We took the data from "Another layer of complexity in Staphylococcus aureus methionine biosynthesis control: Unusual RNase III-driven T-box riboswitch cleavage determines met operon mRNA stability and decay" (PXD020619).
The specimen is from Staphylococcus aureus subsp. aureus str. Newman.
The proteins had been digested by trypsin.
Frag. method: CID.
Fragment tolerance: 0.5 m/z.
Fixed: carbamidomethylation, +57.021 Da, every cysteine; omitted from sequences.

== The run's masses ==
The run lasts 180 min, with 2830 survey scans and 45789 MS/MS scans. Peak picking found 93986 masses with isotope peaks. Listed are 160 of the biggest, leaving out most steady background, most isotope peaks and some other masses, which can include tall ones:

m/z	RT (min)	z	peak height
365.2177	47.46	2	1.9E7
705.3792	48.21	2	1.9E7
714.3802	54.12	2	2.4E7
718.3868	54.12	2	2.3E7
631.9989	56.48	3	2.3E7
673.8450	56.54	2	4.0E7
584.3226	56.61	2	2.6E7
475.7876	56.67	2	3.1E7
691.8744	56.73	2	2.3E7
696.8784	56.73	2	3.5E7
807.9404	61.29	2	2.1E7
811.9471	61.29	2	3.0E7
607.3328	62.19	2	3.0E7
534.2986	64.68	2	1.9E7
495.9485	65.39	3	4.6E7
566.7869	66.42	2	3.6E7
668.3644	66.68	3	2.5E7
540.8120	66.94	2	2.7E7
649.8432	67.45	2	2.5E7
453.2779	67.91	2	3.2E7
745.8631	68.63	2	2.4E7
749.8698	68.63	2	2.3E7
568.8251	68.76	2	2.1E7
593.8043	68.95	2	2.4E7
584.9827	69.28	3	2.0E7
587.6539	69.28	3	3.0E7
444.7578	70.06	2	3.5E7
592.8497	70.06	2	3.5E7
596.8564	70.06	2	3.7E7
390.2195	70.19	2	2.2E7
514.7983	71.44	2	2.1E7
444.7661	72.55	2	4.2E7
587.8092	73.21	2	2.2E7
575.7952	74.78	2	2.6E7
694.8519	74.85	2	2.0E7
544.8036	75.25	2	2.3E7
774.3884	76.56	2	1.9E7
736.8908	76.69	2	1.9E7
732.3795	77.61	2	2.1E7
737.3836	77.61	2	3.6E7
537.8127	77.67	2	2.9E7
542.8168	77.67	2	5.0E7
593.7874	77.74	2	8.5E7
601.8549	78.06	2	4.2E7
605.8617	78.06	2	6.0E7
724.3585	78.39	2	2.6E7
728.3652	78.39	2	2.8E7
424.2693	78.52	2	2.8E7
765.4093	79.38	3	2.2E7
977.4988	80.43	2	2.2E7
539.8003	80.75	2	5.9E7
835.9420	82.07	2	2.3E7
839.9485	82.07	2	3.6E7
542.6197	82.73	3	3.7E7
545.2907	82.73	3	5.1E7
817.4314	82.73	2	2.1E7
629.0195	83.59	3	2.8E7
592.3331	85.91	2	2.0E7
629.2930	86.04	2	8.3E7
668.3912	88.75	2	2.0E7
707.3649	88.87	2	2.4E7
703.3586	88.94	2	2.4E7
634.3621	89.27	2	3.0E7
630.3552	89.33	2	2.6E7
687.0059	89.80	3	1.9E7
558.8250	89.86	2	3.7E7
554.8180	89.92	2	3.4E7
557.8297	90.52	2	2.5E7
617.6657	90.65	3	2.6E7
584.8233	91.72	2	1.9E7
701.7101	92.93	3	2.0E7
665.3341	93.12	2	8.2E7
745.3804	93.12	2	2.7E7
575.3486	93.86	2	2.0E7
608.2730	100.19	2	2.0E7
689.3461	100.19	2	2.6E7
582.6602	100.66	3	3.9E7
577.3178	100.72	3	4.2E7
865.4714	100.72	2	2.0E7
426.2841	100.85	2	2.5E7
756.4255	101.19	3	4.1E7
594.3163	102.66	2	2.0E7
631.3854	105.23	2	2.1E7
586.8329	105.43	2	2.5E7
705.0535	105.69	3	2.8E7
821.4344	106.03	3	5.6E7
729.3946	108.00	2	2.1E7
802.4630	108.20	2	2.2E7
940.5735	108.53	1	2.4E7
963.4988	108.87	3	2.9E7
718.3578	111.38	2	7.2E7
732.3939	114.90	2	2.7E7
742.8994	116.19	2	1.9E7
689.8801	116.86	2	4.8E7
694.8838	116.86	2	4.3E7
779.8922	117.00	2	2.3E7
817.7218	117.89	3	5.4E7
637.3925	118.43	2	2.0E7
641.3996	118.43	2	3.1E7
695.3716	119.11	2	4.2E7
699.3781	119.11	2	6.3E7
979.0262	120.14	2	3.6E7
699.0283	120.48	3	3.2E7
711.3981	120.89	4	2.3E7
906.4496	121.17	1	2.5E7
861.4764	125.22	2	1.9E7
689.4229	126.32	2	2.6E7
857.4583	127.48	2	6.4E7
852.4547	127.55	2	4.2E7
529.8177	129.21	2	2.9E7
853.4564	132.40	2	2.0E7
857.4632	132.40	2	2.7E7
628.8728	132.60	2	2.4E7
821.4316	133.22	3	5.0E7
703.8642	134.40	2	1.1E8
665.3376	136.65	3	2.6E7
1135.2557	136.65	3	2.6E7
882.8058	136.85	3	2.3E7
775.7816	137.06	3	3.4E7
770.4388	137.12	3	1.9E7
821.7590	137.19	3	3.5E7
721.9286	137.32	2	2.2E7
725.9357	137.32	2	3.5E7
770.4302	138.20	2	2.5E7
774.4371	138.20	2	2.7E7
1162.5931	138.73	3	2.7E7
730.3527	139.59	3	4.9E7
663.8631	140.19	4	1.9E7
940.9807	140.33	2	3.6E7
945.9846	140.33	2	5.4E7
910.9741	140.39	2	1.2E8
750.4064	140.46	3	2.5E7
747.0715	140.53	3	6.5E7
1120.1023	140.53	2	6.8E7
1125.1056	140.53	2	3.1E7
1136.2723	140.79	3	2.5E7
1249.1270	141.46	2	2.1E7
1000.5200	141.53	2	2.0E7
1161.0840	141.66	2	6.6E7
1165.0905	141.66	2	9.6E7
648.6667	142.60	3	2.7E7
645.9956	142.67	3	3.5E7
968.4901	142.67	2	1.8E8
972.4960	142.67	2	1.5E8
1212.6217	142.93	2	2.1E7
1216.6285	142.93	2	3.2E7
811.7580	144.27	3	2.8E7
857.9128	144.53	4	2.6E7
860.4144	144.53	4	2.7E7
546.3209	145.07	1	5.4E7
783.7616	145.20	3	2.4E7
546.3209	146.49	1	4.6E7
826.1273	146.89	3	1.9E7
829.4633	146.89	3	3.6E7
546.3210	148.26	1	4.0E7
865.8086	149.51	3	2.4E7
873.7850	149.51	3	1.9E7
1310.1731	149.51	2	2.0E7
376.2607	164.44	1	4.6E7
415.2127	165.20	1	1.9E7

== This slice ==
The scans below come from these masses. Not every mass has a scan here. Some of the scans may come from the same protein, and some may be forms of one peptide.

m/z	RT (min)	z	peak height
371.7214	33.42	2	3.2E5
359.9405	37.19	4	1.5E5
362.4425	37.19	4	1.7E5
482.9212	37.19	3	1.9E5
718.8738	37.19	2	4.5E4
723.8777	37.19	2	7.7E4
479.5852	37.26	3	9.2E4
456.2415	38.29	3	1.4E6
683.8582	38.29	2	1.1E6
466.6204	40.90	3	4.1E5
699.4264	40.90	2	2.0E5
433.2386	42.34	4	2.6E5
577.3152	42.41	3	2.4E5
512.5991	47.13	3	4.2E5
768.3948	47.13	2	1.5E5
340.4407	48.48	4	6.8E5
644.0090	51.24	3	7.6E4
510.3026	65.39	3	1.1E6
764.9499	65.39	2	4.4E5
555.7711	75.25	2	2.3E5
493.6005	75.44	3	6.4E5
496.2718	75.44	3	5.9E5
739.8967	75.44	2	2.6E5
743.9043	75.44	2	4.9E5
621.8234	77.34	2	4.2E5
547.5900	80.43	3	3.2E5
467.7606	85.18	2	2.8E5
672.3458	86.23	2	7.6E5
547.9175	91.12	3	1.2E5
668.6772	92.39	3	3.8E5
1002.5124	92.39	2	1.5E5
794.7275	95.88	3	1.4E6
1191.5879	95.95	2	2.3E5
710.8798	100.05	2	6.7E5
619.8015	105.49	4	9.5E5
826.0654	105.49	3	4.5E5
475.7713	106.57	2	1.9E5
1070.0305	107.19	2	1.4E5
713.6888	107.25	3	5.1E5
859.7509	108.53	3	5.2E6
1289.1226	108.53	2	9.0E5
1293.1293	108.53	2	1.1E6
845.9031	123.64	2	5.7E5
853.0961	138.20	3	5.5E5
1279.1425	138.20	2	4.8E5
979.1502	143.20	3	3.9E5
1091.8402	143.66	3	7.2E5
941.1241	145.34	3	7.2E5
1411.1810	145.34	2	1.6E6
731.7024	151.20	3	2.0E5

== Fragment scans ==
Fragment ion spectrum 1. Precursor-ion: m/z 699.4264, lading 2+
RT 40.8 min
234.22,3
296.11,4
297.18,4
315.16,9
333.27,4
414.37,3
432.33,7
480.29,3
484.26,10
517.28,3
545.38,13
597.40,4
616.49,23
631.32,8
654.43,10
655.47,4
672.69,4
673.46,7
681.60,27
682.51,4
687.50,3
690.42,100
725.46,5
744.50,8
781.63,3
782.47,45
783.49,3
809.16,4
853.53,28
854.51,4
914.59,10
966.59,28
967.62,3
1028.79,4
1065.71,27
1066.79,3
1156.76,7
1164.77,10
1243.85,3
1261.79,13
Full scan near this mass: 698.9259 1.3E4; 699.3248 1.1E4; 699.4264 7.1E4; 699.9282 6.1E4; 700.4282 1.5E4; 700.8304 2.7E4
Interpretation: K[Label:13C(6)15N(2)]PVVLAGAGINQSK[Label:13C(6)15N(2)] - confident, 99%
Protein: Acetolactate synthase (ilvB, A0A0H3K9N7)
Labelled peaks: y4 = 484.26, y5 = 597.40, y6 = 654.43, y7 = 725.46, y8 = 782.47, y9 = 853.53, y10 = 966.59, y11 = 1065.71, y12 = 1164.77, y13 = 1261.79, b2 = 234.22, b3 = 333.27, b4 = 432.33, b5 = 545.38, b6 = 616.49, b7 = 673.46, b8 = 744.50, b10 = 914.59, b11 = 1028.79, b12 = 1156.76, b3-H2O = 315.16, b4-H2O = 414.37, p-H2O^2 = 690.42, y9 iso1 = 854.51, y10 iso1 = 967.62, y11 iso1 = 1066.79

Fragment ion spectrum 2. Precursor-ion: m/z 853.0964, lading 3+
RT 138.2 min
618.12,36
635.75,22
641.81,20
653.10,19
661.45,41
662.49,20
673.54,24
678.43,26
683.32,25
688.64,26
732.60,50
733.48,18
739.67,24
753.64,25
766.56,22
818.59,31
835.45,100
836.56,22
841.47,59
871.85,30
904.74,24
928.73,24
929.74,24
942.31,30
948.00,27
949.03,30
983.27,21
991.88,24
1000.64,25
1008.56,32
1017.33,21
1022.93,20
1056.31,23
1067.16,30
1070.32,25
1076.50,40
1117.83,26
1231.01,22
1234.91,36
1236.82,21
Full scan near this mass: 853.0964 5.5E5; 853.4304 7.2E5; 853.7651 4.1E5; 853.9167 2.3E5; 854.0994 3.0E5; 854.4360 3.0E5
Interpretation: QFIGEFISSLNSPEYIANQYTK[Label:13C(6)15N(2)] - fairly confident, 90%
Protein: Peptidase M16 family protein (NWMN_1188, A0A0H3K8A8)
Labelled peaks: y5 = 661.45, y6 = 732.60, y8 = 1008.56, y10 = 1234.91, y10^2 = 618.12, y14^2 = 818.59, b7 = 835.45, b11 = 1236.82, b17^2 = 949.03, b19^2 = 1070.32, b16-H2O^2 or b8-H2O = 904.74, y6 iso1 = 733.48, b7 iso1 = 836.56

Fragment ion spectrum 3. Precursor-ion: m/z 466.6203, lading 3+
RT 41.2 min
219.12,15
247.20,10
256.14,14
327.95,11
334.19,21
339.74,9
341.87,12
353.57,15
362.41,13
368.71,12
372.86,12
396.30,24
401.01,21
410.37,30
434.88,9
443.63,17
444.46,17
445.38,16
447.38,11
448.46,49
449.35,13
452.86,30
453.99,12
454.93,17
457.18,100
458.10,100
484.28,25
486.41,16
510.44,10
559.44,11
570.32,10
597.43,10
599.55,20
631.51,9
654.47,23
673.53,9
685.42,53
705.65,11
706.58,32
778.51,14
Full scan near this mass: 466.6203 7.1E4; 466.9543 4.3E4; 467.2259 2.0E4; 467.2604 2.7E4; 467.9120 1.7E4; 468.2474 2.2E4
Interpretation: K[Label:13C(6)15N(2)]PVVLAGAGINQSK[Label:13C(6)15N(2)] - tentative, 40% or other - tentative, 60%
Protein: Acetolactate synthase (ilvB, A0A0H3K9N7), if the peptide is right
Labelled peaks: y4 = 484.28, y5 = 597.43, y6 = 654.47, y13^2 = 631.51, b7 = 673.53, b8^2 = 372.86

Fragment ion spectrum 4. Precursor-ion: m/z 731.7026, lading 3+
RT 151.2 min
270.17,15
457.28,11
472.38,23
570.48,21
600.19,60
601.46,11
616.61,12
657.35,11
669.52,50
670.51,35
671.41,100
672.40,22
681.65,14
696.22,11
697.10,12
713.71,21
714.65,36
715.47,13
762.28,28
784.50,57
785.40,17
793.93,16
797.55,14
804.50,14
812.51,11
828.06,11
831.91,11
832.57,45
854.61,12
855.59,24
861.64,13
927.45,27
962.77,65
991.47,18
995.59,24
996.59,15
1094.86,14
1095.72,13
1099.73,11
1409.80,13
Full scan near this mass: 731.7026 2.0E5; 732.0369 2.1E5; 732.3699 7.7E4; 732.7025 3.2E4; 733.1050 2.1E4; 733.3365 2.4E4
Interpretation: IVDEIVYYVDEAIAQMADK[Label:13C(6)15N(2)] - confident, 99%
Protein: UPF0354 protein NWMN_1636 (NWMN_1636, A6QHS6)
Labelled peaks: y2 = 270.17, y4 = 472.38, y6 = 671.41, y7 = 784.50, y8 = 855.59, y10 = 1099.73, y11^2 = 600.19, y12^2 = 681.65, y14^2 = 812.51, b4 = 457.28, b5 = 570.48, b6 = 669.52, b7 = 832.57, b8 = 995.59, b12 = 1409.80, b13^2 = 762.28, b14^2 = 797.55, b15^2 = 861.64, b16^2 = 927.45, b17^2 = 962.77, y6 iso1 = 672.40, y7 iso1 = 785.40, b8 iso1 = 996.59

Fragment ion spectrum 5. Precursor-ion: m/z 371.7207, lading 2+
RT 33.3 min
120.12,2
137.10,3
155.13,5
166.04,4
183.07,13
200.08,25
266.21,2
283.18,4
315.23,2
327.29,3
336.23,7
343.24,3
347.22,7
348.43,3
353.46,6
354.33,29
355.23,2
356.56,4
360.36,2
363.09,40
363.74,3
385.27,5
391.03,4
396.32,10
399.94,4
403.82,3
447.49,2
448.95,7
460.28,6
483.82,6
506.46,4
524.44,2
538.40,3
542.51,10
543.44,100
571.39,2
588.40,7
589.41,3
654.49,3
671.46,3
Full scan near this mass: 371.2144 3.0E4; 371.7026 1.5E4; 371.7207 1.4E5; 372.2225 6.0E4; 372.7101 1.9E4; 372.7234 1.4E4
Interpretation: not identified

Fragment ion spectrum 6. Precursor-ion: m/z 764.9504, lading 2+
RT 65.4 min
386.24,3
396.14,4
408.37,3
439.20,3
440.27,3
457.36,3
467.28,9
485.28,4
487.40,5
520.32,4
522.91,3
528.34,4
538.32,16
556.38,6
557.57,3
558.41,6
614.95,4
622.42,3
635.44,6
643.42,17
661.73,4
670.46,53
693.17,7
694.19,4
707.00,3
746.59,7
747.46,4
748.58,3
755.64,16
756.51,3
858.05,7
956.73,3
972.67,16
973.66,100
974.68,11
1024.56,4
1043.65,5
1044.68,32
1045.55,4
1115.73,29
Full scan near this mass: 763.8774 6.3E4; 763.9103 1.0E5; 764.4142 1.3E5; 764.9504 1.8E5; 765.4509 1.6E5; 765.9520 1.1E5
Interpretation: SGVGLAAPQINISK[Label:13C(6)15N(2)]R[Label:13C(6)15N(4)] - confident, 99%
Protein: Peptide deformylase (def, P68826)
Labelled peaks: y3 = 408.37, y6 = 748.58, y8 = 973.66, y8^2 = 487.40, y9 = 1044.68, y9^2 = 522.91, y10 = 1115.73, y10^2 = 558.41, y11^2 = 614.95, y12^2 = 643.42, y13^2 = 693.17, b6 = 485.28, b7 = 556.38, b6-H2O = 467.28, b7-H2O = 538.32, a5 = 386.24, a6 = 457.36, a7 = 528.34, b7 iso1 = 557.57, y8 iso1 = 974.68, y9 iso1 = 1045.55

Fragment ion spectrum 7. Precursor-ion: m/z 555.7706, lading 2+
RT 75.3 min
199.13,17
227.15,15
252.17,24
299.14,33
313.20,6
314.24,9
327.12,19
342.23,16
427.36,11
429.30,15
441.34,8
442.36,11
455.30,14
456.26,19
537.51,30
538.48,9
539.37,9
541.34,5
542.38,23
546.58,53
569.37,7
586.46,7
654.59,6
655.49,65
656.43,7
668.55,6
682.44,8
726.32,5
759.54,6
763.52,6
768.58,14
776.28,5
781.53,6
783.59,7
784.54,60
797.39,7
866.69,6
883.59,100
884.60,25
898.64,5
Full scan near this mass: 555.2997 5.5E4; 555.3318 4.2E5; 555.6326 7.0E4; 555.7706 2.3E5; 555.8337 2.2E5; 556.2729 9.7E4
Interpretation: YYELIDER[Label:13C(6)15N(4)] - confident, 99%
Protein: Peptidase M16 family protein (NWMN_1188, A0A0H3K8A8)
Labelled peaks: y2 = 314.24, y3 = 429.30, y4 = 542.38, y5 = 655.49, y6 = 784.54, b2 = 327.12, b3 = 456.26, b4 = 569.37, b5 = 682.44, b6 = 797.39, a2 = 299.14, a4 = 541.34, p-H2O^2 = 546.58, y5 iso1 = 656.43

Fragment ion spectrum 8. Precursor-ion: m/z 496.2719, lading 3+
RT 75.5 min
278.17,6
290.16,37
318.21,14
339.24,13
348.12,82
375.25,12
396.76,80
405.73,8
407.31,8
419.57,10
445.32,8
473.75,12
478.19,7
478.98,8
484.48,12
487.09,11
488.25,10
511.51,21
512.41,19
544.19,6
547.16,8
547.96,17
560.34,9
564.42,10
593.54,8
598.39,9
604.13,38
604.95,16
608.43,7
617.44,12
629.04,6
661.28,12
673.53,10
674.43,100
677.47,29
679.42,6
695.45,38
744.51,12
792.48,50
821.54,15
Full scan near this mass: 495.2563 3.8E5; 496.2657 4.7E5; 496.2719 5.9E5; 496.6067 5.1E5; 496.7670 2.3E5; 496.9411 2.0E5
Interpretation: IVHVDIDPSEINK[Label:13C(6)15N(2)] - fairly confident, 90%
Protein: Acetolactate synthase (ilvB, A0A0H3K9N7)
Labelled peaks: y5 = 598.39, y6 = 695.45, y6^2 = 348.12, y7^2 = 405.73, b5 = 564.42, b6 = 677.47, b7 = 792.48, b7^2 = 396.76, b8^2 = 445.32, y10-H2O^2 = 560.34, y11-H2O^2 = 629.04, b6^2 or y6-H2O^2 = 339.24

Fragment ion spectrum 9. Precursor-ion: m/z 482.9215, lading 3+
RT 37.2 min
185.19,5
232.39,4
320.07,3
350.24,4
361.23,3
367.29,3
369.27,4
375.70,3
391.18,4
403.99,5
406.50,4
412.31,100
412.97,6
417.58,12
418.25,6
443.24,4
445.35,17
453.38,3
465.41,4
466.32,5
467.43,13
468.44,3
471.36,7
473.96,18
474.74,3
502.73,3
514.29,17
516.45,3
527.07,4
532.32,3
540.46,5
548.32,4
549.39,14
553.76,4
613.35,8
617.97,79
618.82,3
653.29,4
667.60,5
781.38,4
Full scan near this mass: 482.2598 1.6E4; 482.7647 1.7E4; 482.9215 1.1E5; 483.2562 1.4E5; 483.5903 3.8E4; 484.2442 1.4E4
Interpretation: IVHEAFHVANSGR[Label:13C(6)15N(4)] - confident, 99%
Protein: Acetolactate synthase (ilvB, A0A0H3K9N7)
Labelled peaks: y4 = 443.24, y5 = 514.29, y6 = 613.35, y7^2 = 375.70, y10^2 = 549.39, y11^2 = 617.97, y11^3 = 412.31, y12^3 = 445.35, b3 = 350.24, b7^2 = 417.58, b8^2 = 467.43, b5-H2O = 532.32

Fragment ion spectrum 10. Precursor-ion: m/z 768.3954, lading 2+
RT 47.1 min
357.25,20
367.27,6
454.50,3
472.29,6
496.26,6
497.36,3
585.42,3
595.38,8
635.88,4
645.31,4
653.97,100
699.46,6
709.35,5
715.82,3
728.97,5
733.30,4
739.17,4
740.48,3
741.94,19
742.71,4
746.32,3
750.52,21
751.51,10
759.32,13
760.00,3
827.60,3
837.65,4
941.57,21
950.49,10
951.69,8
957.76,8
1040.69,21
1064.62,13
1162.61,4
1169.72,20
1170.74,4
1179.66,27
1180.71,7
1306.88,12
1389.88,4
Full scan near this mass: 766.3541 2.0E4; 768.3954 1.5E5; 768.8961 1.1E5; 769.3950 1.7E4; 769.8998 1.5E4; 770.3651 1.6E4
Interpretation: TQHEVNQNIDPLK - confident, 99%
Protein: Acetolactate synthase (ilvB, A0A0H3K9N7)
Labelled peaks: y3 = 357.25, y4 = 472.29, y5 = 585.42, y6 = 699.46, y7 = 827.60, y8 = 941.57, y9 = 1040.69, y10 = 1169.72, y11 = 1306.88, y11^2 = 653.97, b3 = 367.27, b4 = 496.26, b5 = 595.38, b6 = 709.35, b7 = 837.65, b9 = 1064.62, b10 = 1179.66, b12 = 1389.88, y4-H2O = 454.50, b10-NH3 = 1162.61, p-H2O^2 = 759.32, y10 iso1 = 1170.74, b10 iso1 = 1180.71

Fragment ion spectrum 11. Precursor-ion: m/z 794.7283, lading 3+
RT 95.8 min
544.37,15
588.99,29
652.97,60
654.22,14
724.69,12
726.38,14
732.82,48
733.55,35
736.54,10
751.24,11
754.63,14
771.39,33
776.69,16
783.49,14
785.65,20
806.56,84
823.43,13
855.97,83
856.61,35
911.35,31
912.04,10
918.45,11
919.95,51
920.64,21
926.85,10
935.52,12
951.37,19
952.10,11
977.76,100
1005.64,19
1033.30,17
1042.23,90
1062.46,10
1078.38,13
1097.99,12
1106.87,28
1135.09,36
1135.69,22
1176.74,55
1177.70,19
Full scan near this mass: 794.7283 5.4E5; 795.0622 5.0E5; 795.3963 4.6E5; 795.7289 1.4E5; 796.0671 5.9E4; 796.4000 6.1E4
Interpretation: LGEEDQVFCKPQQTIEYIGK - confident, 99%
Protein: Acetolactate synthase (ilvB, A0A0H3K9N7)
Labelled peaks: y7 = 823.43, y10 = 1176.74, y10^2 = 588.99, y11^2 = 652.97, y12^2 = 732.82, y13^2 = 806.56, y14^2 = 855.97, y15^2 = 919.95, y16^2 = 977.76, y17^2 = 1042.23, y18^2 = 1106.87, y19^2 = 1135.09, b5 = 544.37, b7 = 771.39, b8 = 918.45, b9 = 1078.38, b16^2 = 952.10, y17-H2O^2 or b17^2 = 1033.30, y10 iso1 = 1177.70

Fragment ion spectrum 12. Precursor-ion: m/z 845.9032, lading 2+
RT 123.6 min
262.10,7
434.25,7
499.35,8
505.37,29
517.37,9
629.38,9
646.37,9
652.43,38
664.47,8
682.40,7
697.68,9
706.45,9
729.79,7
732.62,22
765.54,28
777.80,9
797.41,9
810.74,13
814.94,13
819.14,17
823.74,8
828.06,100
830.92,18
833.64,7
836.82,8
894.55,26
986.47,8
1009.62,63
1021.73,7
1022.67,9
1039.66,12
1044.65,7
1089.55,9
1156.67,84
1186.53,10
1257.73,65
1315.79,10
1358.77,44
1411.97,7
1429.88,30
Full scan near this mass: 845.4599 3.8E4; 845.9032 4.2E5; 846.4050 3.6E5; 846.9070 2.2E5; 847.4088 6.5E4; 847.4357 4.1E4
Interpretation: FNATTFDELFEQTK - confident, 99%
Protein: Uncharacterized protein (NWMN_1354, A0A0H3KCS1)
Labelled peaks: y4 = 505.37, y5 = 652.43, y6 = 765.54, y7 = 894.55, y8 = 1009.62, y9 = 1156.67, y10 = 1257.73, y10^2 = 629.38, y11 = 1358.77, y12 = 1429.88, b2 = 262.10, b4 = 434.25, b6 = 682.40, b7 = 797.41, b9 = 1039.66, b10 = 1186.53, b11 = 1315.79, y12-H2O = 1411.97, y12-H2O^2 = 706.45, b5-H2O = 517.37, b6-H2O = 664.47, b9-H2O = 1021.73, p-H2O^2 = 836.82

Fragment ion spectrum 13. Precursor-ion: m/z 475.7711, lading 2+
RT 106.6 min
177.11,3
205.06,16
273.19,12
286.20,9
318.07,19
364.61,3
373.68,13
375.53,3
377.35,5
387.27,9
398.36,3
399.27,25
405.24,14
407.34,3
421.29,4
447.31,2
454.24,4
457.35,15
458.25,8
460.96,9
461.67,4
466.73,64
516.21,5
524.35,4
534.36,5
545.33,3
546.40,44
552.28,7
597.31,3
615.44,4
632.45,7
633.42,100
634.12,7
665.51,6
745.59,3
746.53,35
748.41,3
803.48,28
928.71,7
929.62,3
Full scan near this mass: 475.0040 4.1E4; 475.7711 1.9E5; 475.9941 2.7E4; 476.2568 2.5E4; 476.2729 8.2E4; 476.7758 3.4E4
Interpretation: FGLSFLTR[Label:13C(6)15N(4)] - confident, 99%
Protein: 5' nucleotidase family protein (NWMN_0894, A0A0H3K7Y8)
Labelled peaks: y2 = 286.20, y3 = 399.27, y4 = 546.40, y5 = 633.42, y6 = 746.53, y6^2 = 373.68, y7 = 803.48, b2 = 205.06, b3 = 318.07, b4 = 405.24, b5 = 552.28, b6 = 665.51, y5-H2O = 615.44, b4-H2O = 387.27, b5-H2O = 534.36, b7-H2O = 748.41, a2 = 177.11, a5 = 524.35, p-H2O^2 = 466.73

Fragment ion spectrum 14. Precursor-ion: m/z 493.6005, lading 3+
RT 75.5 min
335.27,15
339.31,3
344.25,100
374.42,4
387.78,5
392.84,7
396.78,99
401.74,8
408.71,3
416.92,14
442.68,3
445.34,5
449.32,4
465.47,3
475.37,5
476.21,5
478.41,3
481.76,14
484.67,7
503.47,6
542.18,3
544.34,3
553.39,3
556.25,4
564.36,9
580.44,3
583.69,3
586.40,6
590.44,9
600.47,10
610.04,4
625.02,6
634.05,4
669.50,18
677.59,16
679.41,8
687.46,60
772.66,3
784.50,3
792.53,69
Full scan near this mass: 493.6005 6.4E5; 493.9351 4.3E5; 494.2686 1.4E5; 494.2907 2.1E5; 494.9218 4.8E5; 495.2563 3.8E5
Compared with scan 8, the neutral mass is about 8.01 Da lighter. Shared peaks include scan 8's b5, b6, b7, b7^2 and b8^2. Moved by the same mass, divided by the ion's charge: scan 8's y5 to 590.44, y6 to 687.46, y6^2 to 344.25, y7^2 to 401.74.
Interpretation: IVHVDIDPSEINK - confident, 99%
Protein: Acetolactate synthase (ilvB, A0A0H3K9N7)
Labelled peaks: y3 = 374.42, y4 = 503.47, y5 = 590.44, y6 = 687.46, y6^2 = 344.25, y7^2 = 401.74, y11^2 = 634.05, b5 = 564.36, b6 = 677.59, b6^2 = 339.31, b7 = 792.53, b7^2 = 396.78, b8^2 = 445.34, b10^2 = 553.39, b11^2 = 610.04, y6-H2O = 669.50, y6-H2O^2 = 335.27

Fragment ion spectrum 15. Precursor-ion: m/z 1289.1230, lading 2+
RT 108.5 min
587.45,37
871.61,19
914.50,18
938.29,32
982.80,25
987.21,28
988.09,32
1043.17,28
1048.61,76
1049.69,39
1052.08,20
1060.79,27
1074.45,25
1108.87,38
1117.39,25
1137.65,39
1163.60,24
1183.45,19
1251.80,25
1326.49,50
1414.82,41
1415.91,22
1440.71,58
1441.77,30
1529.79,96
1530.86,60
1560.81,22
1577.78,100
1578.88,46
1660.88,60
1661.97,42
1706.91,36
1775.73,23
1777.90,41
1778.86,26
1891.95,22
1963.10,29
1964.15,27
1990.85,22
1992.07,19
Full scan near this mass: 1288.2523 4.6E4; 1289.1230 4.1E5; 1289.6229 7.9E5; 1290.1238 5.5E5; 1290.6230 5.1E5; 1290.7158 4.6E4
Interpretation: VLMSALANAEHNYDMNTDELVVK - confident, 99%
Protein: Large ribosomal subunit protein uL22 (rplV, A6QJ87)
Labelled peaks: y5 = 587.45, y9 = 1048.61, y10 = 1163.60, y12 = 1440.71, y13 = 1577.78, y14 = 1706.91, y15 = 1777.90, y16 = 1891.95, y17 = 1963.10, y19^2 = 1074.45, y21^2 = 1183.45, b9 = 871.61, b11 = 1137.65, b12 = 1251.80, b13 = 1414.82, b14 = 1529.79, b15 = 1660.88, b18 = 1990.85, b19^2 = 1060.79, y13-NH3 = 1560.81, b20^2 or y20^2 = 1117.39, y9 iso1 = 1049.69, b13 iso1 = 1415.91, y12 iso1 = 1441.77, b14 iso1 = 1530.86, y13 iso1 = 1578.88, b15 iso1 = 1661.97, y15 iso1 = 1778.86, y17 iso1 = 1964.15

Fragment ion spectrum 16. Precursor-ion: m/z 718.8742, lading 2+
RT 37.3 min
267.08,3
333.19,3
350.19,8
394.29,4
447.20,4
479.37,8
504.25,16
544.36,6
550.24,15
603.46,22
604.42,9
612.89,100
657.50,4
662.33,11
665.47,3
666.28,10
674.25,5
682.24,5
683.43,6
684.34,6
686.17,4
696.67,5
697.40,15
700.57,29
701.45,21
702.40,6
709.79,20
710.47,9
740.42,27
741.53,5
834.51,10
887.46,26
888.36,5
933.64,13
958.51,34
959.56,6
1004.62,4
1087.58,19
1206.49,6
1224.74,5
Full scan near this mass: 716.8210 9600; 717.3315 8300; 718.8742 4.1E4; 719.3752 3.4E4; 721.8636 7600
Compared with scan 9, the neutral mass is about 10.01 Da lighter. Shared peaks include scan 9's b3. Moved by the same mass, divided by the ion's charge: that scan's y5 to 504.25, y10^2 to 544.36, y11^2 to 612.89.
Interpretation: IVHEAFHVANSGR - confident, 99%
Protein: Acetolactate synthase (ilvB, A0A0H3K9N7)
Labelled peaks: y5 = 504.25, y7 = 740.42, y8 = 887.46, y9 = 958.51, y10 = 1087.58, y10^2 = 544.36, y11 = 1224.74, y11^2 = 612.89, y12^2 = 662.33, b3 = 350.19, b4 = 479.37, b5 = 550.24, b6 = 697.40, b7 = 834.51, b8 = 933.64, b9 = 1004.62, b3-NH3 = 333.19, y6 or b11^2 = 603.46, p-H2O^2 = 709.79, y7 iso1 = 741.53, y8 iso1 = 888.36, y9 iso1 = 959.56

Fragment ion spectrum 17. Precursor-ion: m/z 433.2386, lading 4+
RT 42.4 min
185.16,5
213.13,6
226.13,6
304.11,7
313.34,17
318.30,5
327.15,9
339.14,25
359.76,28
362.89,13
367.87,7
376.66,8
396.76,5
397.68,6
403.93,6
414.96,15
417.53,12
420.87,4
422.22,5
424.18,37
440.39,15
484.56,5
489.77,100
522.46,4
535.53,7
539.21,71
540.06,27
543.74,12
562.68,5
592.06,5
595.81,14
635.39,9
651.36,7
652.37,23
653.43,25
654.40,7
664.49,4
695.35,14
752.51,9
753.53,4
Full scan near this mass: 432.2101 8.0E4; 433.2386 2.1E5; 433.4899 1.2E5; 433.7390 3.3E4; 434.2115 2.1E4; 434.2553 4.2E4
Interpretation: TSHITIVVSDGK[Label:13C(6)15N(2)]EEAK[Label:13C(6)15N(2)] - confident, 99%
Protein: Large ribosomal subunit protein uL22 (rplV, A6QJ87)
Labelled peaks: y2 = 226.13, y7^2 = 396.76, y8^2 = 440.39, y9^2 = 489.77, y10^2 = 539.21, y11^2 = 595.81, y15^3 = 543.74, b6 = 653.43, b7 = 752.51, b7^2 = 376.66, b6-H2O = 635.39, b8-H2O^2 = 417.53, y9^3 or b6^2 = 327.15, b6 iso1 = 654.40, b7 iso1 = 753.53

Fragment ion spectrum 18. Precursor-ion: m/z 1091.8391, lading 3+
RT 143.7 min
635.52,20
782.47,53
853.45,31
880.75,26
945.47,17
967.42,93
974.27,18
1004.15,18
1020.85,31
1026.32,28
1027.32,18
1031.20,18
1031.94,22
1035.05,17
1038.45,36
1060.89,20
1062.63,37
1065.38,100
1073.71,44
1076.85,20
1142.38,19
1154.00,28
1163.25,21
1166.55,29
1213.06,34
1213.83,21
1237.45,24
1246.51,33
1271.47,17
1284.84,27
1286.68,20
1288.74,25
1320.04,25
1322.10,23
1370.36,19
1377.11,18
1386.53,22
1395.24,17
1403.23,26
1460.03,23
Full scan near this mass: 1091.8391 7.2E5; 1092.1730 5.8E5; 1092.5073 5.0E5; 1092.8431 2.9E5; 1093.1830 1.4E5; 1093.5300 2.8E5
Interpretation: LFEK[Label:13C(6)15N(2)]EEEDLFTAFAEDNAQANAFTSFDR[Label:13C(6)15N(4)] - fairly confident, 90%
Protein: Peptidase M16 family protein (NWMN_1188, A0A0H3K8A8)
Labelled peaks: y6 = 782.47, y7 = 853.45, y8 = 967.42, y9 = 1038.45, y10 = 1166.55, b10 = 1288.74, b20^2 = 1154.00, b22^2 = 1246.51, b23^2 = 1320.04, y11 or b22-H2O^2 = 1237.45

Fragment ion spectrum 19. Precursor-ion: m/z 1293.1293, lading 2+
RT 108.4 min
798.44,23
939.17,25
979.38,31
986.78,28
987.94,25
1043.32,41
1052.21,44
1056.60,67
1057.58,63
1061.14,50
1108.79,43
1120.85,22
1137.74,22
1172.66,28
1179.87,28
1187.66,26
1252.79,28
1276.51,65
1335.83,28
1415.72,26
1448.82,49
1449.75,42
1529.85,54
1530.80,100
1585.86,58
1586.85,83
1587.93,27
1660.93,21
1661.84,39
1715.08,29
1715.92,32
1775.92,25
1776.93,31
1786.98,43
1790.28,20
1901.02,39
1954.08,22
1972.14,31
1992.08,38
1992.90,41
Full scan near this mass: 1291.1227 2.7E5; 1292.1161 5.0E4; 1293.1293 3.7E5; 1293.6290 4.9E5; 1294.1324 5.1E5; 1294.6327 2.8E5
Compared with scan 15, this peptide measures about 8.01 Da heavier. The peaks in common include that scan's b11, b14 and b15. Moved by the same mass: scan 15's y9 to 1056.60, y12 to 1448.82, y13 to 1585.86, y14 to 1715.08.
Interpretation: VLMSALANAEHNYDMNTDELVVK[Label:13C(6)15N(2)] - tentative, 60% or other - tentative, 40%
Protein: Large ribosomal subunit protein uL22 (rplV, A6QJ87), if the peptide is right
Labelled peaks: y9 = 1056.60, y12 = 1448.82, y13 = 1585.86, y14 = 1715.08, b11 = 1137.74, b14 = 1529.85, b15 = 1660.93, y17-NH3 = 1954.08, y12 iso1 = 1449.75, y14 iso1 = 1715.92

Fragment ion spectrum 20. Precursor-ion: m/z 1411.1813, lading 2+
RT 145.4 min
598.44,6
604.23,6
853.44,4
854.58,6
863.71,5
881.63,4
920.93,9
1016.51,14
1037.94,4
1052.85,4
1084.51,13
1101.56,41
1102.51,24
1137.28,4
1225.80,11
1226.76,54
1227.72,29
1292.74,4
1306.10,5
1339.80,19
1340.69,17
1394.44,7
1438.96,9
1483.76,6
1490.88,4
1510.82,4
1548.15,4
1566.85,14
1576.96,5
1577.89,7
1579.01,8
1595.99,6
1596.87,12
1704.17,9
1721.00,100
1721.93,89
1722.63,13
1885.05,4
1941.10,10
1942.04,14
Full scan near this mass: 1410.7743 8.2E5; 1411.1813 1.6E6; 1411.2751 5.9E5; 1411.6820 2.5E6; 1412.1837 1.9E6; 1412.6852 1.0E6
Interpretation: ENVDYLFGYPGGAVLPLYDTFYDGK[Label:13C(6)15N(2)] - fairly confident, 90%
Protein: Acetolactate synthase (ilvB, A0A0H3K9N7)
Labelled peaks: y8 = 1016.51, y10 = 1226.76, y11 = 1339.80, y12 = 1438.96, y14 = 1566.85, y16 = 1721.00, y18 = 1941.10, b7 = 881.63, b9 = 1101.56, b15 = 1595.99, b5-NH3 = 604.23, b7-H2O = 863.71, b9-NH3 = 1084.51, b15-H2O = 1577.89, b15-NH3 = 1579.01, b9 iso1 = 1102.51, y11 iso1 = 1340.69, y16 iso1 = 1721.93, y18 iso1 = 1942.04

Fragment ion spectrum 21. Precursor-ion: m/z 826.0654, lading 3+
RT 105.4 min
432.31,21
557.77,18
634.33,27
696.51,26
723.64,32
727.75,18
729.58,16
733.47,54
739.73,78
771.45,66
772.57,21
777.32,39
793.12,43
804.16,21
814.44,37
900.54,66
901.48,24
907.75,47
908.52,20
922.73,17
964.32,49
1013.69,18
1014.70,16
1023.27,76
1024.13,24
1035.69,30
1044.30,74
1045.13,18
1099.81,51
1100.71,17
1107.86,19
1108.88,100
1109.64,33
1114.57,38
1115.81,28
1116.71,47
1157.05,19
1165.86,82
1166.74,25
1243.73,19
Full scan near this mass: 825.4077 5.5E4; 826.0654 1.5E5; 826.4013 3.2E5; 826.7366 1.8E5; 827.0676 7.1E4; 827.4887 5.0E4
Interpretation: FLECLNDKNVETIEHSDWVK - confident, 99%
Protein: Acetolactate synthase (ilvB, A0A0H3K9N7)
Labelled peaks: y3 = 432.31, y5 = 634.33, y6 = 771.45, y7 = 900.54, y8 = 1013.69, y9 = 1114.57, y9^2 = 557.77, y10 = 1243.73, y13^2 = 793.12, y15^2 = 907.75, y16^2 = 964.32, y17^2 = 1044.30, y17^3 = 696.51, y18^2 = 1108.88, y18^3 = 739.73, b17^2 = 1023.27, b19^2 = 1165.86, b6 or y19^3 = 777.32, y6 iso1 = 772.57, y7 iso1 = 901.48

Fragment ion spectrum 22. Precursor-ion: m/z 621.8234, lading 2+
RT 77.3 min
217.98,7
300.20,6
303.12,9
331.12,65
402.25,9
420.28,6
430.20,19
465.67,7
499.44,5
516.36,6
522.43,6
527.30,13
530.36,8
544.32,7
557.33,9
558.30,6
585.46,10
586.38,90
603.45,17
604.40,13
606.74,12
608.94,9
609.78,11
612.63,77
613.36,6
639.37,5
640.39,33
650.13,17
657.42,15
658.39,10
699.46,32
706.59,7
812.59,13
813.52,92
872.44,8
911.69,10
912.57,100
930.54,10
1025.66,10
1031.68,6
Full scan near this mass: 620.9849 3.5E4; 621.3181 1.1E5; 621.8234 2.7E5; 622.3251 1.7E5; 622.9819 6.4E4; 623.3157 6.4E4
Interpretation: CGIVNLPYGGGK[Label:13C(6)15N(2)] - confident, 99%
Protein: NAD-specific glutamate dehydrogenase (gluD, Q99VD0)
Labelled peaks: y6 = 586.38, y7 = 699.46, y8 = 813.52, y9 = 912.57, y10 = 1025.66, b2 = 217.98, b3 = 331.12, b4 = 430.20, b5 = 544.32, b6 = 657.42, b10 = 1031.68, b5-NH3 = 527.30, b6-H2O = 639.37, b6-NH3 = 640.39, a3 = 303.12, a4 = 402.25, a5 = 516.36, p-H2O^2 = 612.63

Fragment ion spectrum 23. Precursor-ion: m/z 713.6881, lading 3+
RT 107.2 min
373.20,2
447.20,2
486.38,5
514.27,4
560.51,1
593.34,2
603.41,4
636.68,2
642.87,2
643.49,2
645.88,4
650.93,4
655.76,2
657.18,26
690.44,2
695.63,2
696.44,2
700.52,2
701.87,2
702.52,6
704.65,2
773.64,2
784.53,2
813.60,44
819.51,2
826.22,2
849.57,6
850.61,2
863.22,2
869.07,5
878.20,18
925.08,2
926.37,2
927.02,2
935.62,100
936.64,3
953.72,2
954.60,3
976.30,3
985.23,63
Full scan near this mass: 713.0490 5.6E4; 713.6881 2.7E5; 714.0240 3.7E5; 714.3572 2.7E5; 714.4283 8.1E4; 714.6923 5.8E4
Interpretation: GLVDEPEDVK[Label:13C(6)15N(2)]EAFVTESMK[Label:13C(6)15N(2)] - confident, 99%
Protein: Peptidase M16 family protein (NWMN_1188, A0A0H3K8A8)
Labelled peaks: y5 = 603.41, y6 = 702.52, y7 = 849.57, y14^2 = 813.60, y15^2 = 878.20, y16^2 = 935.62, y17^2 = 985.23, y17^3 = 657.18, b5 = 514.27, b9 = 954.60, b12^2 = 645.88, y15-H2O^2 = 869.07, a5 = 486.38, y7 iso1 = 850.61

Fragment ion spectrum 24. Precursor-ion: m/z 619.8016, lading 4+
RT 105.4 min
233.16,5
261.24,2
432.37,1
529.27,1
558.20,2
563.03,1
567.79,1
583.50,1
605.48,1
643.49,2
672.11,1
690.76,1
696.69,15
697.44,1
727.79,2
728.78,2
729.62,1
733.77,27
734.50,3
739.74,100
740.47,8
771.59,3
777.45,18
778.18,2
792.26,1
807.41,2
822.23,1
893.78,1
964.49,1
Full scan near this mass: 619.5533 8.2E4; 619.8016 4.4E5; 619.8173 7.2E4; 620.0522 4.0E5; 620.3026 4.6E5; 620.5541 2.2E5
Same neutral mass as scan 21, at another charge and at about the same time. Shared peaks include that scan's y6, y9^2, y17^3 and y18^3.
Interpretation: FLECLNDKNVETIEHSDWVK - confident, 99%
Protein: Acetolactate synthase (ilvB, A0A0H3K9N7)
Labelled peaks: y6 = 771.59, y9^2 = 558.20, y17^3 = 696.69, y18^3 = 739.74, b2 = 261.24, b6 = 777.45, a2 = 233.16, y18-H2O^3 or y18-NH3^3 = 733.77

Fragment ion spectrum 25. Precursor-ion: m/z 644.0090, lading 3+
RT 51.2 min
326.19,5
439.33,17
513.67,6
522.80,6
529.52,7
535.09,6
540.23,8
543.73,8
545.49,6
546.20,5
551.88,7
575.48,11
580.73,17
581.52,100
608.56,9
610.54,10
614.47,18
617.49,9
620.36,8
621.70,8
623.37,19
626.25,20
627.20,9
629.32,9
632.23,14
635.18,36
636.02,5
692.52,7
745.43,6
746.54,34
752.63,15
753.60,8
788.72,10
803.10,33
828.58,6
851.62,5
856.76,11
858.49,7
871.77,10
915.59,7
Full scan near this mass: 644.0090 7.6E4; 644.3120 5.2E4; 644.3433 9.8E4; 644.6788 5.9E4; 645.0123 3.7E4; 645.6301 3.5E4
Interpretation: TSHITIVVSDGK[Label:13C(6)15N(2)]EEAK[Label:13C(6)15N(2)]EA - confident, 99%
Protein: Large ribosomal subunit protein uL22 (rplV, A6QJ87)
Labelled peaks: y14^2 = 746.54, y15^2 = 803.10, y16^2 = 871.77, y16^3 = 581.52, y17^3 = 610.54, b3 = 326.19, b4 = 439.33, b7 = 752.63, b8 = 851.62, b15^2 = 788.72, b16^2 = 856.76, b7 iso1 = 753.60

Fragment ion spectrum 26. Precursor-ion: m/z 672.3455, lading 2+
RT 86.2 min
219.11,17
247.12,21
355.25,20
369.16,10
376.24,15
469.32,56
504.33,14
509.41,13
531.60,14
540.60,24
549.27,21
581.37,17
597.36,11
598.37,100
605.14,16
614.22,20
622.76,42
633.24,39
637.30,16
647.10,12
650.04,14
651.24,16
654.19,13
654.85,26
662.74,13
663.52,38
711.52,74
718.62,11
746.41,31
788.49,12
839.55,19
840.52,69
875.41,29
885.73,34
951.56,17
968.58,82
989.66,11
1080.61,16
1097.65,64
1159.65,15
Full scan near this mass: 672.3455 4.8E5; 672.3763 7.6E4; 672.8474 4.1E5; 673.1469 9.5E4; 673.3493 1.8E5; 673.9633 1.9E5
Interpretation: VFEQELENGLR[Label:13C(6)15N(4)] - confident, 99%
Protein: Peptidase M16 family protein (NWMN_1188, A0A0H3K8A8)
Labelled peaks: y3 = 355.25, y4 = 469.32, y5 = 598.37, y6 = 711.52, y7 = 840.52, y8 = 968.58, y9 = 1097.65, y9^2 = 549.27, y10^2 = 622.76, b2 = 247.12, b3 = 376.24, b4 = 504.33, b5 = 633.24, b6 = 746.41, b7 = 875.41, b10 = 1159.65, y5-NH3 = 581.37, y8-NH3 = 951.56, y9-NH3 = 1080.61, a2 = 219.11, p-H2O^2 = 663.52

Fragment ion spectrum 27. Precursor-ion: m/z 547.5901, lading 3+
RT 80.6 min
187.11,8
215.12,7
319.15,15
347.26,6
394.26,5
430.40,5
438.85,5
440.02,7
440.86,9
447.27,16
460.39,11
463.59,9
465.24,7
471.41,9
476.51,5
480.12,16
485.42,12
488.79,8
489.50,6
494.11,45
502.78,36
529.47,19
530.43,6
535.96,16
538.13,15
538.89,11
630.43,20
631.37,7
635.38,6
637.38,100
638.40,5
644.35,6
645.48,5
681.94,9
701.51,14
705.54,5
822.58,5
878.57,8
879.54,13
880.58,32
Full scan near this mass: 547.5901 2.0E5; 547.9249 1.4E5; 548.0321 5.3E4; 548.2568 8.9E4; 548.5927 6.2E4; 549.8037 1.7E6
Interpretation: FSHSVFNGQPDFMK - fairly confident, 90%
Protein: Acetolactate synthase (ilvB, A0A0H3K9N7)
Labelled peaks: y5 = 637.38, y5^2 = 319.15, y7 = 822.58, y11^2 = 635.38, b8^2 = 438.85, b9^2 = 502.78, b9-H2O^2 or b9-NH3^2 = 494.11, y5 iso1 = 638.40

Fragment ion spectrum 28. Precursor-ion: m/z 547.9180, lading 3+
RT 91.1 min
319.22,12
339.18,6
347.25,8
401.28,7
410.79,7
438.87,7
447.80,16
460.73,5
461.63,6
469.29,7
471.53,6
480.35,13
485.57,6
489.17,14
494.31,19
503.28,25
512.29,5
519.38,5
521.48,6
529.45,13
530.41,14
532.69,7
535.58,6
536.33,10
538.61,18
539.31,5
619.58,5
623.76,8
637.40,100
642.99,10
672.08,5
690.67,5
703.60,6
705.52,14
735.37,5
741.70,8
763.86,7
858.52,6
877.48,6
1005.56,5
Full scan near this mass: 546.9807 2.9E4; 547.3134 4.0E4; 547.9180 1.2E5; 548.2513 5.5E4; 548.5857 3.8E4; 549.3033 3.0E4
Interpretation: FSHSVFN[Deamidated]GQPDFMK - tentative, 60% or other - tentative, 40%
Protein: Acetolactate synthase (ilvB, A0A0H3K9N7), if the peptide is right
Labelled peaks: y5 = 637.40, y5^2 = 319.22, y8^2 = 469.29, b6 = 705.52, b7^2 = 410.79, b8 = 877.48, b9 = 1005.56, b9^2 = 503.28, b9-H2O^2 = 494.31, a5 = 530.41

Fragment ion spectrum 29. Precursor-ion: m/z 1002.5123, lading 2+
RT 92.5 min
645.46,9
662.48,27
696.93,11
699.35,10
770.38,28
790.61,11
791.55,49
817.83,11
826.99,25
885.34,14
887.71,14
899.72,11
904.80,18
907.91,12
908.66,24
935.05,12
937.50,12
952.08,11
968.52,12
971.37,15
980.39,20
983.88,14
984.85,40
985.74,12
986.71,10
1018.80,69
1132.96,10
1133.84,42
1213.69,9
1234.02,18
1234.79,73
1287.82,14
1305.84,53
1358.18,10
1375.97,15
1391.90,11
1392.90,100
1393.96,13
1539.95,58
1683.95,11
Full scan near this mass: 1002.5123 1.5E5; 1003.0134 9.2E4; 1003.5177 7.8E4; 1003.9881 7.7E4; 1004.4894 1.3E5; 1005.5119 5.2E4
Interpretation: TSYLFSATDNIENNIK[Label:13C(6)15N(2)]R[Label:13C(6)15N(4)] - confident, 99%
Protein: Peptidase M16 family protein (NWMN_1188, A0A0H3K8A8)
Labelled peaks: y5 = 662.48, y6 = 791.55, y7 = 904.80, y8 = 1018.80, y9 = 1133.84, y10 = 1234.79, y11 = 1305.84, y12 = 1392.90, y12^2 = 696.93, y13 = 1539.95, y14^2 = 826.99, y15^2 = 908.66, y16^2 = 952.08, b6 = 699.35, b7 = 770.38, b11 = 1213.69, b15 = 1683.95, y5-NH3 = 645.46, y7-NH3 = 887.71, y11-H2O = 1287.82, y15-H2O^2 = 899.72, b9-H2O = 968.52, y12 iso1 = 1393.96

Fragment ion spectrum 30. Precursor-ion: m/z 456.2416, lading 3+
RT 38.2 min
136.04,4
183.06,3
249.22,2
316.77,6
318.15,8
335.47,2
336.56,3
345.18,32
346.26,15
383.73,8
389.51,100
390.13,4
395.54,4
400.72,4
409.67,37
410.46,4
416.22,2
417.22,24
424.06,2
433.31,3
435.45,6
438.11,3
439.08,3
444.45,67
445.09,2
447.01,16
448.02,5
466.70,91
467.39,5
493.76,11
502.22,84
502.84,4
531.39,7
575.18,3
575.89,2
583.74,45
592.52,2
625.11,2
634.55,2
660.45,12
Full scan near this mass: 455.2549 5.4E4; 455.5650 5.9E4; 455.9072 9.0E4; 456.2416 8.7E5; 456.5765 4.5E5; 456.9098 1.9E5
Interpretation: EAYANEGPTLK[Label:13C(6)15N(2)]R[Label:13C(6)15N(4)] - confident, 99%
Protein: Large ribosomal subunit protein uL22 (rplV, A6QJ87)
Labelled peaks: y5^2 = 316.77, y6^2 = 345.18, y7^2 = 409.67, y8^2 = 466.70, y9^2 = 502.22, y10^2 = 583.74, y10^3 = 389.51, y10-H2O^3 = 383.73, b2-H2O = 183.06, y9-NH3^2 or y9-H2O^2 = 493.76, imm Y = 136.04

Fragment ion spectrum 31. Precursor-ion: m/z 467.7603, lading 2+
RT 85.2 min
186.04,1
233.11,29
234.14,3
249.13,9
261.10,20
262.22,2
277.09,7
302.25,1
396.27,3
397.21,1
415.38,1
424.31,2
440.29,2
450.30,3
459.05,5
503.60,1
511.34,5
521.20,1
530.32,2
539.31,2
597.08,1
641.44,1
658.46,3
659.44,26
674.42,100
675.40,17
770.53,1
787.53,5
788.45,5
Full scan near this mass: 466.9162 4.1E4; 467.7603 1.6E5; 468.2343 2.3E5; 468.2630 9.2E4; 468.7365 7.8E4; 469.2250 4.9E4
Interpretation: FLYDLGAK[Label:13C(6)15N(2)] - confident, 99%
Protein: NAD-specific glutamate dehydrogenase (gluD, Q99VD0)
Labelled peaks: y6 = 674.42, y7 = 787.53, b2 = 261.10, b3 = 424.31, b4 = 539.31, a2 = 233.11, y6 iso1 = 675.40

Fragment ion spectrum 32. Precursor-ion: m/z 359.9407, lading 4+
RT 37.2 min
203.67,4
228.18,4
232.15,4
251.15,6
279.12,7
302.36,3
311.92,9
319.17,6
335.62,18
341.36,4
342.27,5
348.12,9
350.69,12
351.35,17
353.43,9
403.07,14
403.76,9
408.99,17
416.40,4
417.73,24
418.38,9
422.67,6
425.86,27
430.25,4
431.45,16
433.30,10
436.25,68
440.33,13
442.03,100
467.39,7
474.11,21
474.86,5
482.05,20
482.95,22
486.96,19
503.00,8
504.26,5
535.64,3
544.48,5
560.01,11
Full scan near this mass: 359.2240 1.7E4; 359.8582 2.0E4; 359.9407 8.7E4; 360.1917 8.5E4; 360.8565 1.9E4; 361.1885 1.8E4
Against scan 9, the neutral mass is about 10.01 Da lighter. Recurring here: that scan's b7^2 and b8^2. Shifted by that mass, divided by the ion's charge: scan 9's y4 to 433.30, y5 to 504.26, y10^2 to 544.48, y12^3 to 442.03.
Interpretation: IVHEAFHVANSGR - confident, 99%
Protein: Acetolactate synthase (ilvB, A0A0H3K9N7)
Labelled peaks: y2 = 232.15, y3 = 319.17, y4 = 433.30, y5 = 504.26, y10^2 = 544.48, y12^3 = 442.03, b7^2 = 417.73, b8^2 = 467.39, b9^2 = 503.00, b10^2 = 560.01, b7-H2O^2 or y11^3 = 408.99

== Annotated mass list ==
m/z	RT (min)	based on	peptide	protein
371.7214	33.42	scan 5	unknown	-
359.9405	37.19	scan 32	IVHEAFHVANSGR	ilvB
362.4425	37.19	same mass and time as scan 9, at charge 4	IVHEAFHVANSGR[Label:13C(6)15N(4)]	ilvB
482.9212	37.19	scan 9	IVHEAFHVANSGR[Label:13C(6)15N(4)]	ilvB
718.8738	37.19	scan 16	IVHEAFHVANSGR	ilvB
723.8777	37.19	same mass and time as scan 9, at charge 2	IVHEAFHVANSGR[Label:13C(6)15N(4)]	ilvB
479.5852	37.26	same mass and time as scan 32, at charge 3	IVHEAFHVANSGR	ilvB
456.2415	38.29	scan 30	EAYANEGPTLK[Label:13C(6)15N(2)]R[Label:13C(6)15N(4)]	rplV
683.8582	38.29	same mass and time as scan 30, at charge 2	EAYANEGPTLK[Label:13C(6)15N(2)]R[Label:13C(6)15N(4)]	rplV
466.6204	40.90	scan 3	K[Label:13C(6)15N(2)]PVVLAGAGINQSK[Label:13C(6)15N(2)] (only a guess)	ilvB, if the peptide is right
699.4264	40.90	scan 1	K[Label:13C(6)15N(2)]PVVLAGAGINQSK[Label:13C(6)15N(2)]	ilvB
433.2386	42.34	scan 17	TSHITIVVSDGK[Label:13C(6)15N(2)]EEAK[Label:13C(6)15N(2)]	rplV
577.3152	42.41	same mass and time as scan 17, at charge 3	TSHITIVVSDGK[Label:13C(6)15N(2)]EEAK[Label:13C(6)15N(2)]	rplV
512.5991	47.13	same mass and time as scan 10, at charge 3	TQHEVNQNIDPLK	ilvB
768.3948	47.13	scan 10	TQHEVNQNIDPLK	ilvB
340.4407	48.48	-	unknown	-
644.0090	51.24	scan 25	TSHITIVVSDGK[Label:13C(6)15N(2)]EEAK[Label:13C(6)15N(2)]EA	rplV
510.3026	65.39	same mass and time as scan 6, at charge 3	SGVGLAAPQINISK[Label:13C(6)15N(2)]R[Label:13C(6)15N(4)]	def
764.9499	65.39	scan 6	SGVGLAAPQINISK[Label:13C(6)15N(2)]R[Label:13C(6)15N(4)]	def
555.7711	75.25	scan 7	YYELIDER[Label:13C(6)15N(4)]	Peptidase M16 family protein (A0A0H3K8A8)
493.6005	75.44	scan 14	IVHVDIDPSEINK	ilvB
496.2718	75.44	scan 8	IVHVDIDPSEINK[Label:13C(6)15N(2)]	ilvB
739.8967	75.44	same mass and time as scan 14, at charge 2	IVHVDIDPSEINK	ilvB
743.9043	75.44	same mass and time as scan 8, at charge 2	IVHVDIDPSEINK[Label:13C(6)15N(2)]	ilvB
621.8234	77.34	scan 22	CGIVNLPYGGGK[Label:13C(6)15N(2)]	gluD
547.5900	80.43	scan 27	FSHSVFNGQPDFMK	ilvB
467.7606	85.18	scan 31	FLYDLGAK[Label:13C(6)15N(2)]	gluD
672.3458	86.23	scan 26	VFEQELENGLR[Label:13C(6)15N(4)]	Peptidase M16 family protein (A0A0H3K8A8)
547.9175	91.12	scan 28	FSHSVFN[Deamidated]GQPDFMK (uncertain)	ilvB, if the peptide is right
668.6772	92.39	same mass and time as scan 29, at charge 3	TSYLFSATDNIENNIK[Label:13C(6)15N(2)]R[Label:13C(6)15N(4)]	Peptidase M16 family protein (A0A0H3K8A8)
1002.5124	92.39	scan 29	TSYLFSATDNIENNIK[Label:13C(6)15N(2)]R[Label:13C(6)15N(4)]	Peptidase M16 family protein (A0A0H3K8A8)
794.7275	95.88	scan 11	LGEEDQVFCKPQQTIEYIGK	ilvB
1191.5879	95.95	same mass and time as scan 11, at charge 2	LGEEDQVFCKPQQTIEYIGK	ilvB
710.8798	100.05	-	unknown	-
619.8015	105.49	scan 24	FLECLNDKNVETIEHSDWVK	ilvB
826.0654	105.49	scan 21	FLECLNDKNVETIEHSDWVK	ilvB
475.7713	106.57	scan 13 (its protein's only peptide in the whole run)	FGLSFLTR[Label:13C(6)15N(4)]	5' nucleotidase family protein (A0A0H3K7Y8) (rests on one peptide)
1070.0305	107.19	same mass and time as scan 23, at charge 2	GLVDEPEDVK[Label:13C(6)15N(2)]EAFVTESMK[Label:13C(6)15N(2)]	Peptidase M16 family protein (A0A0H3K8A8)
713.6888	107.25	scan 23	GLVDEPEDVK[Label:13C(6)15N(2)]EAFVTESMK[Label:13C(6)15N(2)]	Peptidase M16 family protein (A0A0H3K8A8)
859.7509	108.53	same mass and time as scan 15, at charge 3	VLMSALANAEHNYDMNTDELVVK	rplV
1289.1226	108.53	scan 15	VLMSALANAEHNYDMNTDELVVK	rplV
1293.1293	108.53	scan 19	VLMSALANAEHNYDMNTDELVVK[Label:13C(6)15N(2)] (uncertain)	rplV, if the peptide is right
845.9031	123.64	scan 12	FNATTFDELFEQTK	Uncharacterized protein (A0A0H3KCS1)
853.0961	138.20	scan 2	QFIGEFISSLNSPEYIANQYTK[Label:13C(6)15N(2)]	Peptidase M16 family protein (A0A0H3K8A8)
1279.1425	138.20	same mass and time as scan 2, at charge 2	QFIGEFISSLNSPEYIANQYTK[Label:13C(6)15N(2)]	Peptidase M16 family protein (A0A0H3K8A8)
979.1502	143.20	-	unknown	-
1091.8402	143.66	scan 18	LFEK[Label:13C(6)15N(2)]EEEDLFTAFAEDNAQANAFTSFDR[Label:13C(6)15N(4)]	Peptidase M16 family protein (A0A0H3K8A8)
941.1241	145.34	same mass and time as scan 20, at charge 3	ENVDYLFGYPGGAVLPLYDTFYDGK[Label:13C(6)15N(2)]	ilvB
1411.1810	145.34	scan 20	ENVDYLFGYPGGAVLPLYDTFYDGK[Label:13C(6)15N(2)]	ilvB
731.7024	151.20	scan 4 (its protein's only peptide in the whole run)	IVDEIVYYVDEAIAQMADK[Label:13C(6)15N(2)]	NWMN_1636 (rests on one peptide)

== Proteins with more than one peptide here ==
- Scans 1, 8, 9, 10, 11, 14, 16, 20, 21, 24, 27 and 32: 8 peptides of Acetolactate synthase (ilvB, A0A0H3K9N7). These scans cover residues 4-16, 48-72, 171-183, 236-249, 328-340, 355-374, 387-406 and 516-529 of its 589 residues. Scans 3 and 28 may belong here too.
- Scans 2, 7, 18, 23, 26 and 29: 6 peptides of Peptidase M16 family protein (NWMN_1188, A0A0H3K8A8). These scans cover residues 5-23, 73-117, 235-253 and 362-383 of its 428 residues.
- Scans 15, 17, 25 and 30: 4 peptides of Large ribosomal subunit protein uL22 (rplV, A6QJ87). These scans cover residues 50-84 and 100-117 of its 117 residues. Scan 19 may belong here too.
- Scans 22 and 31: 2 peptides of NAD-specific glutamate dehydrogenase (gluD, Q99VD0). These scans cover residues 95-106 and 229-236 of its 414 residues.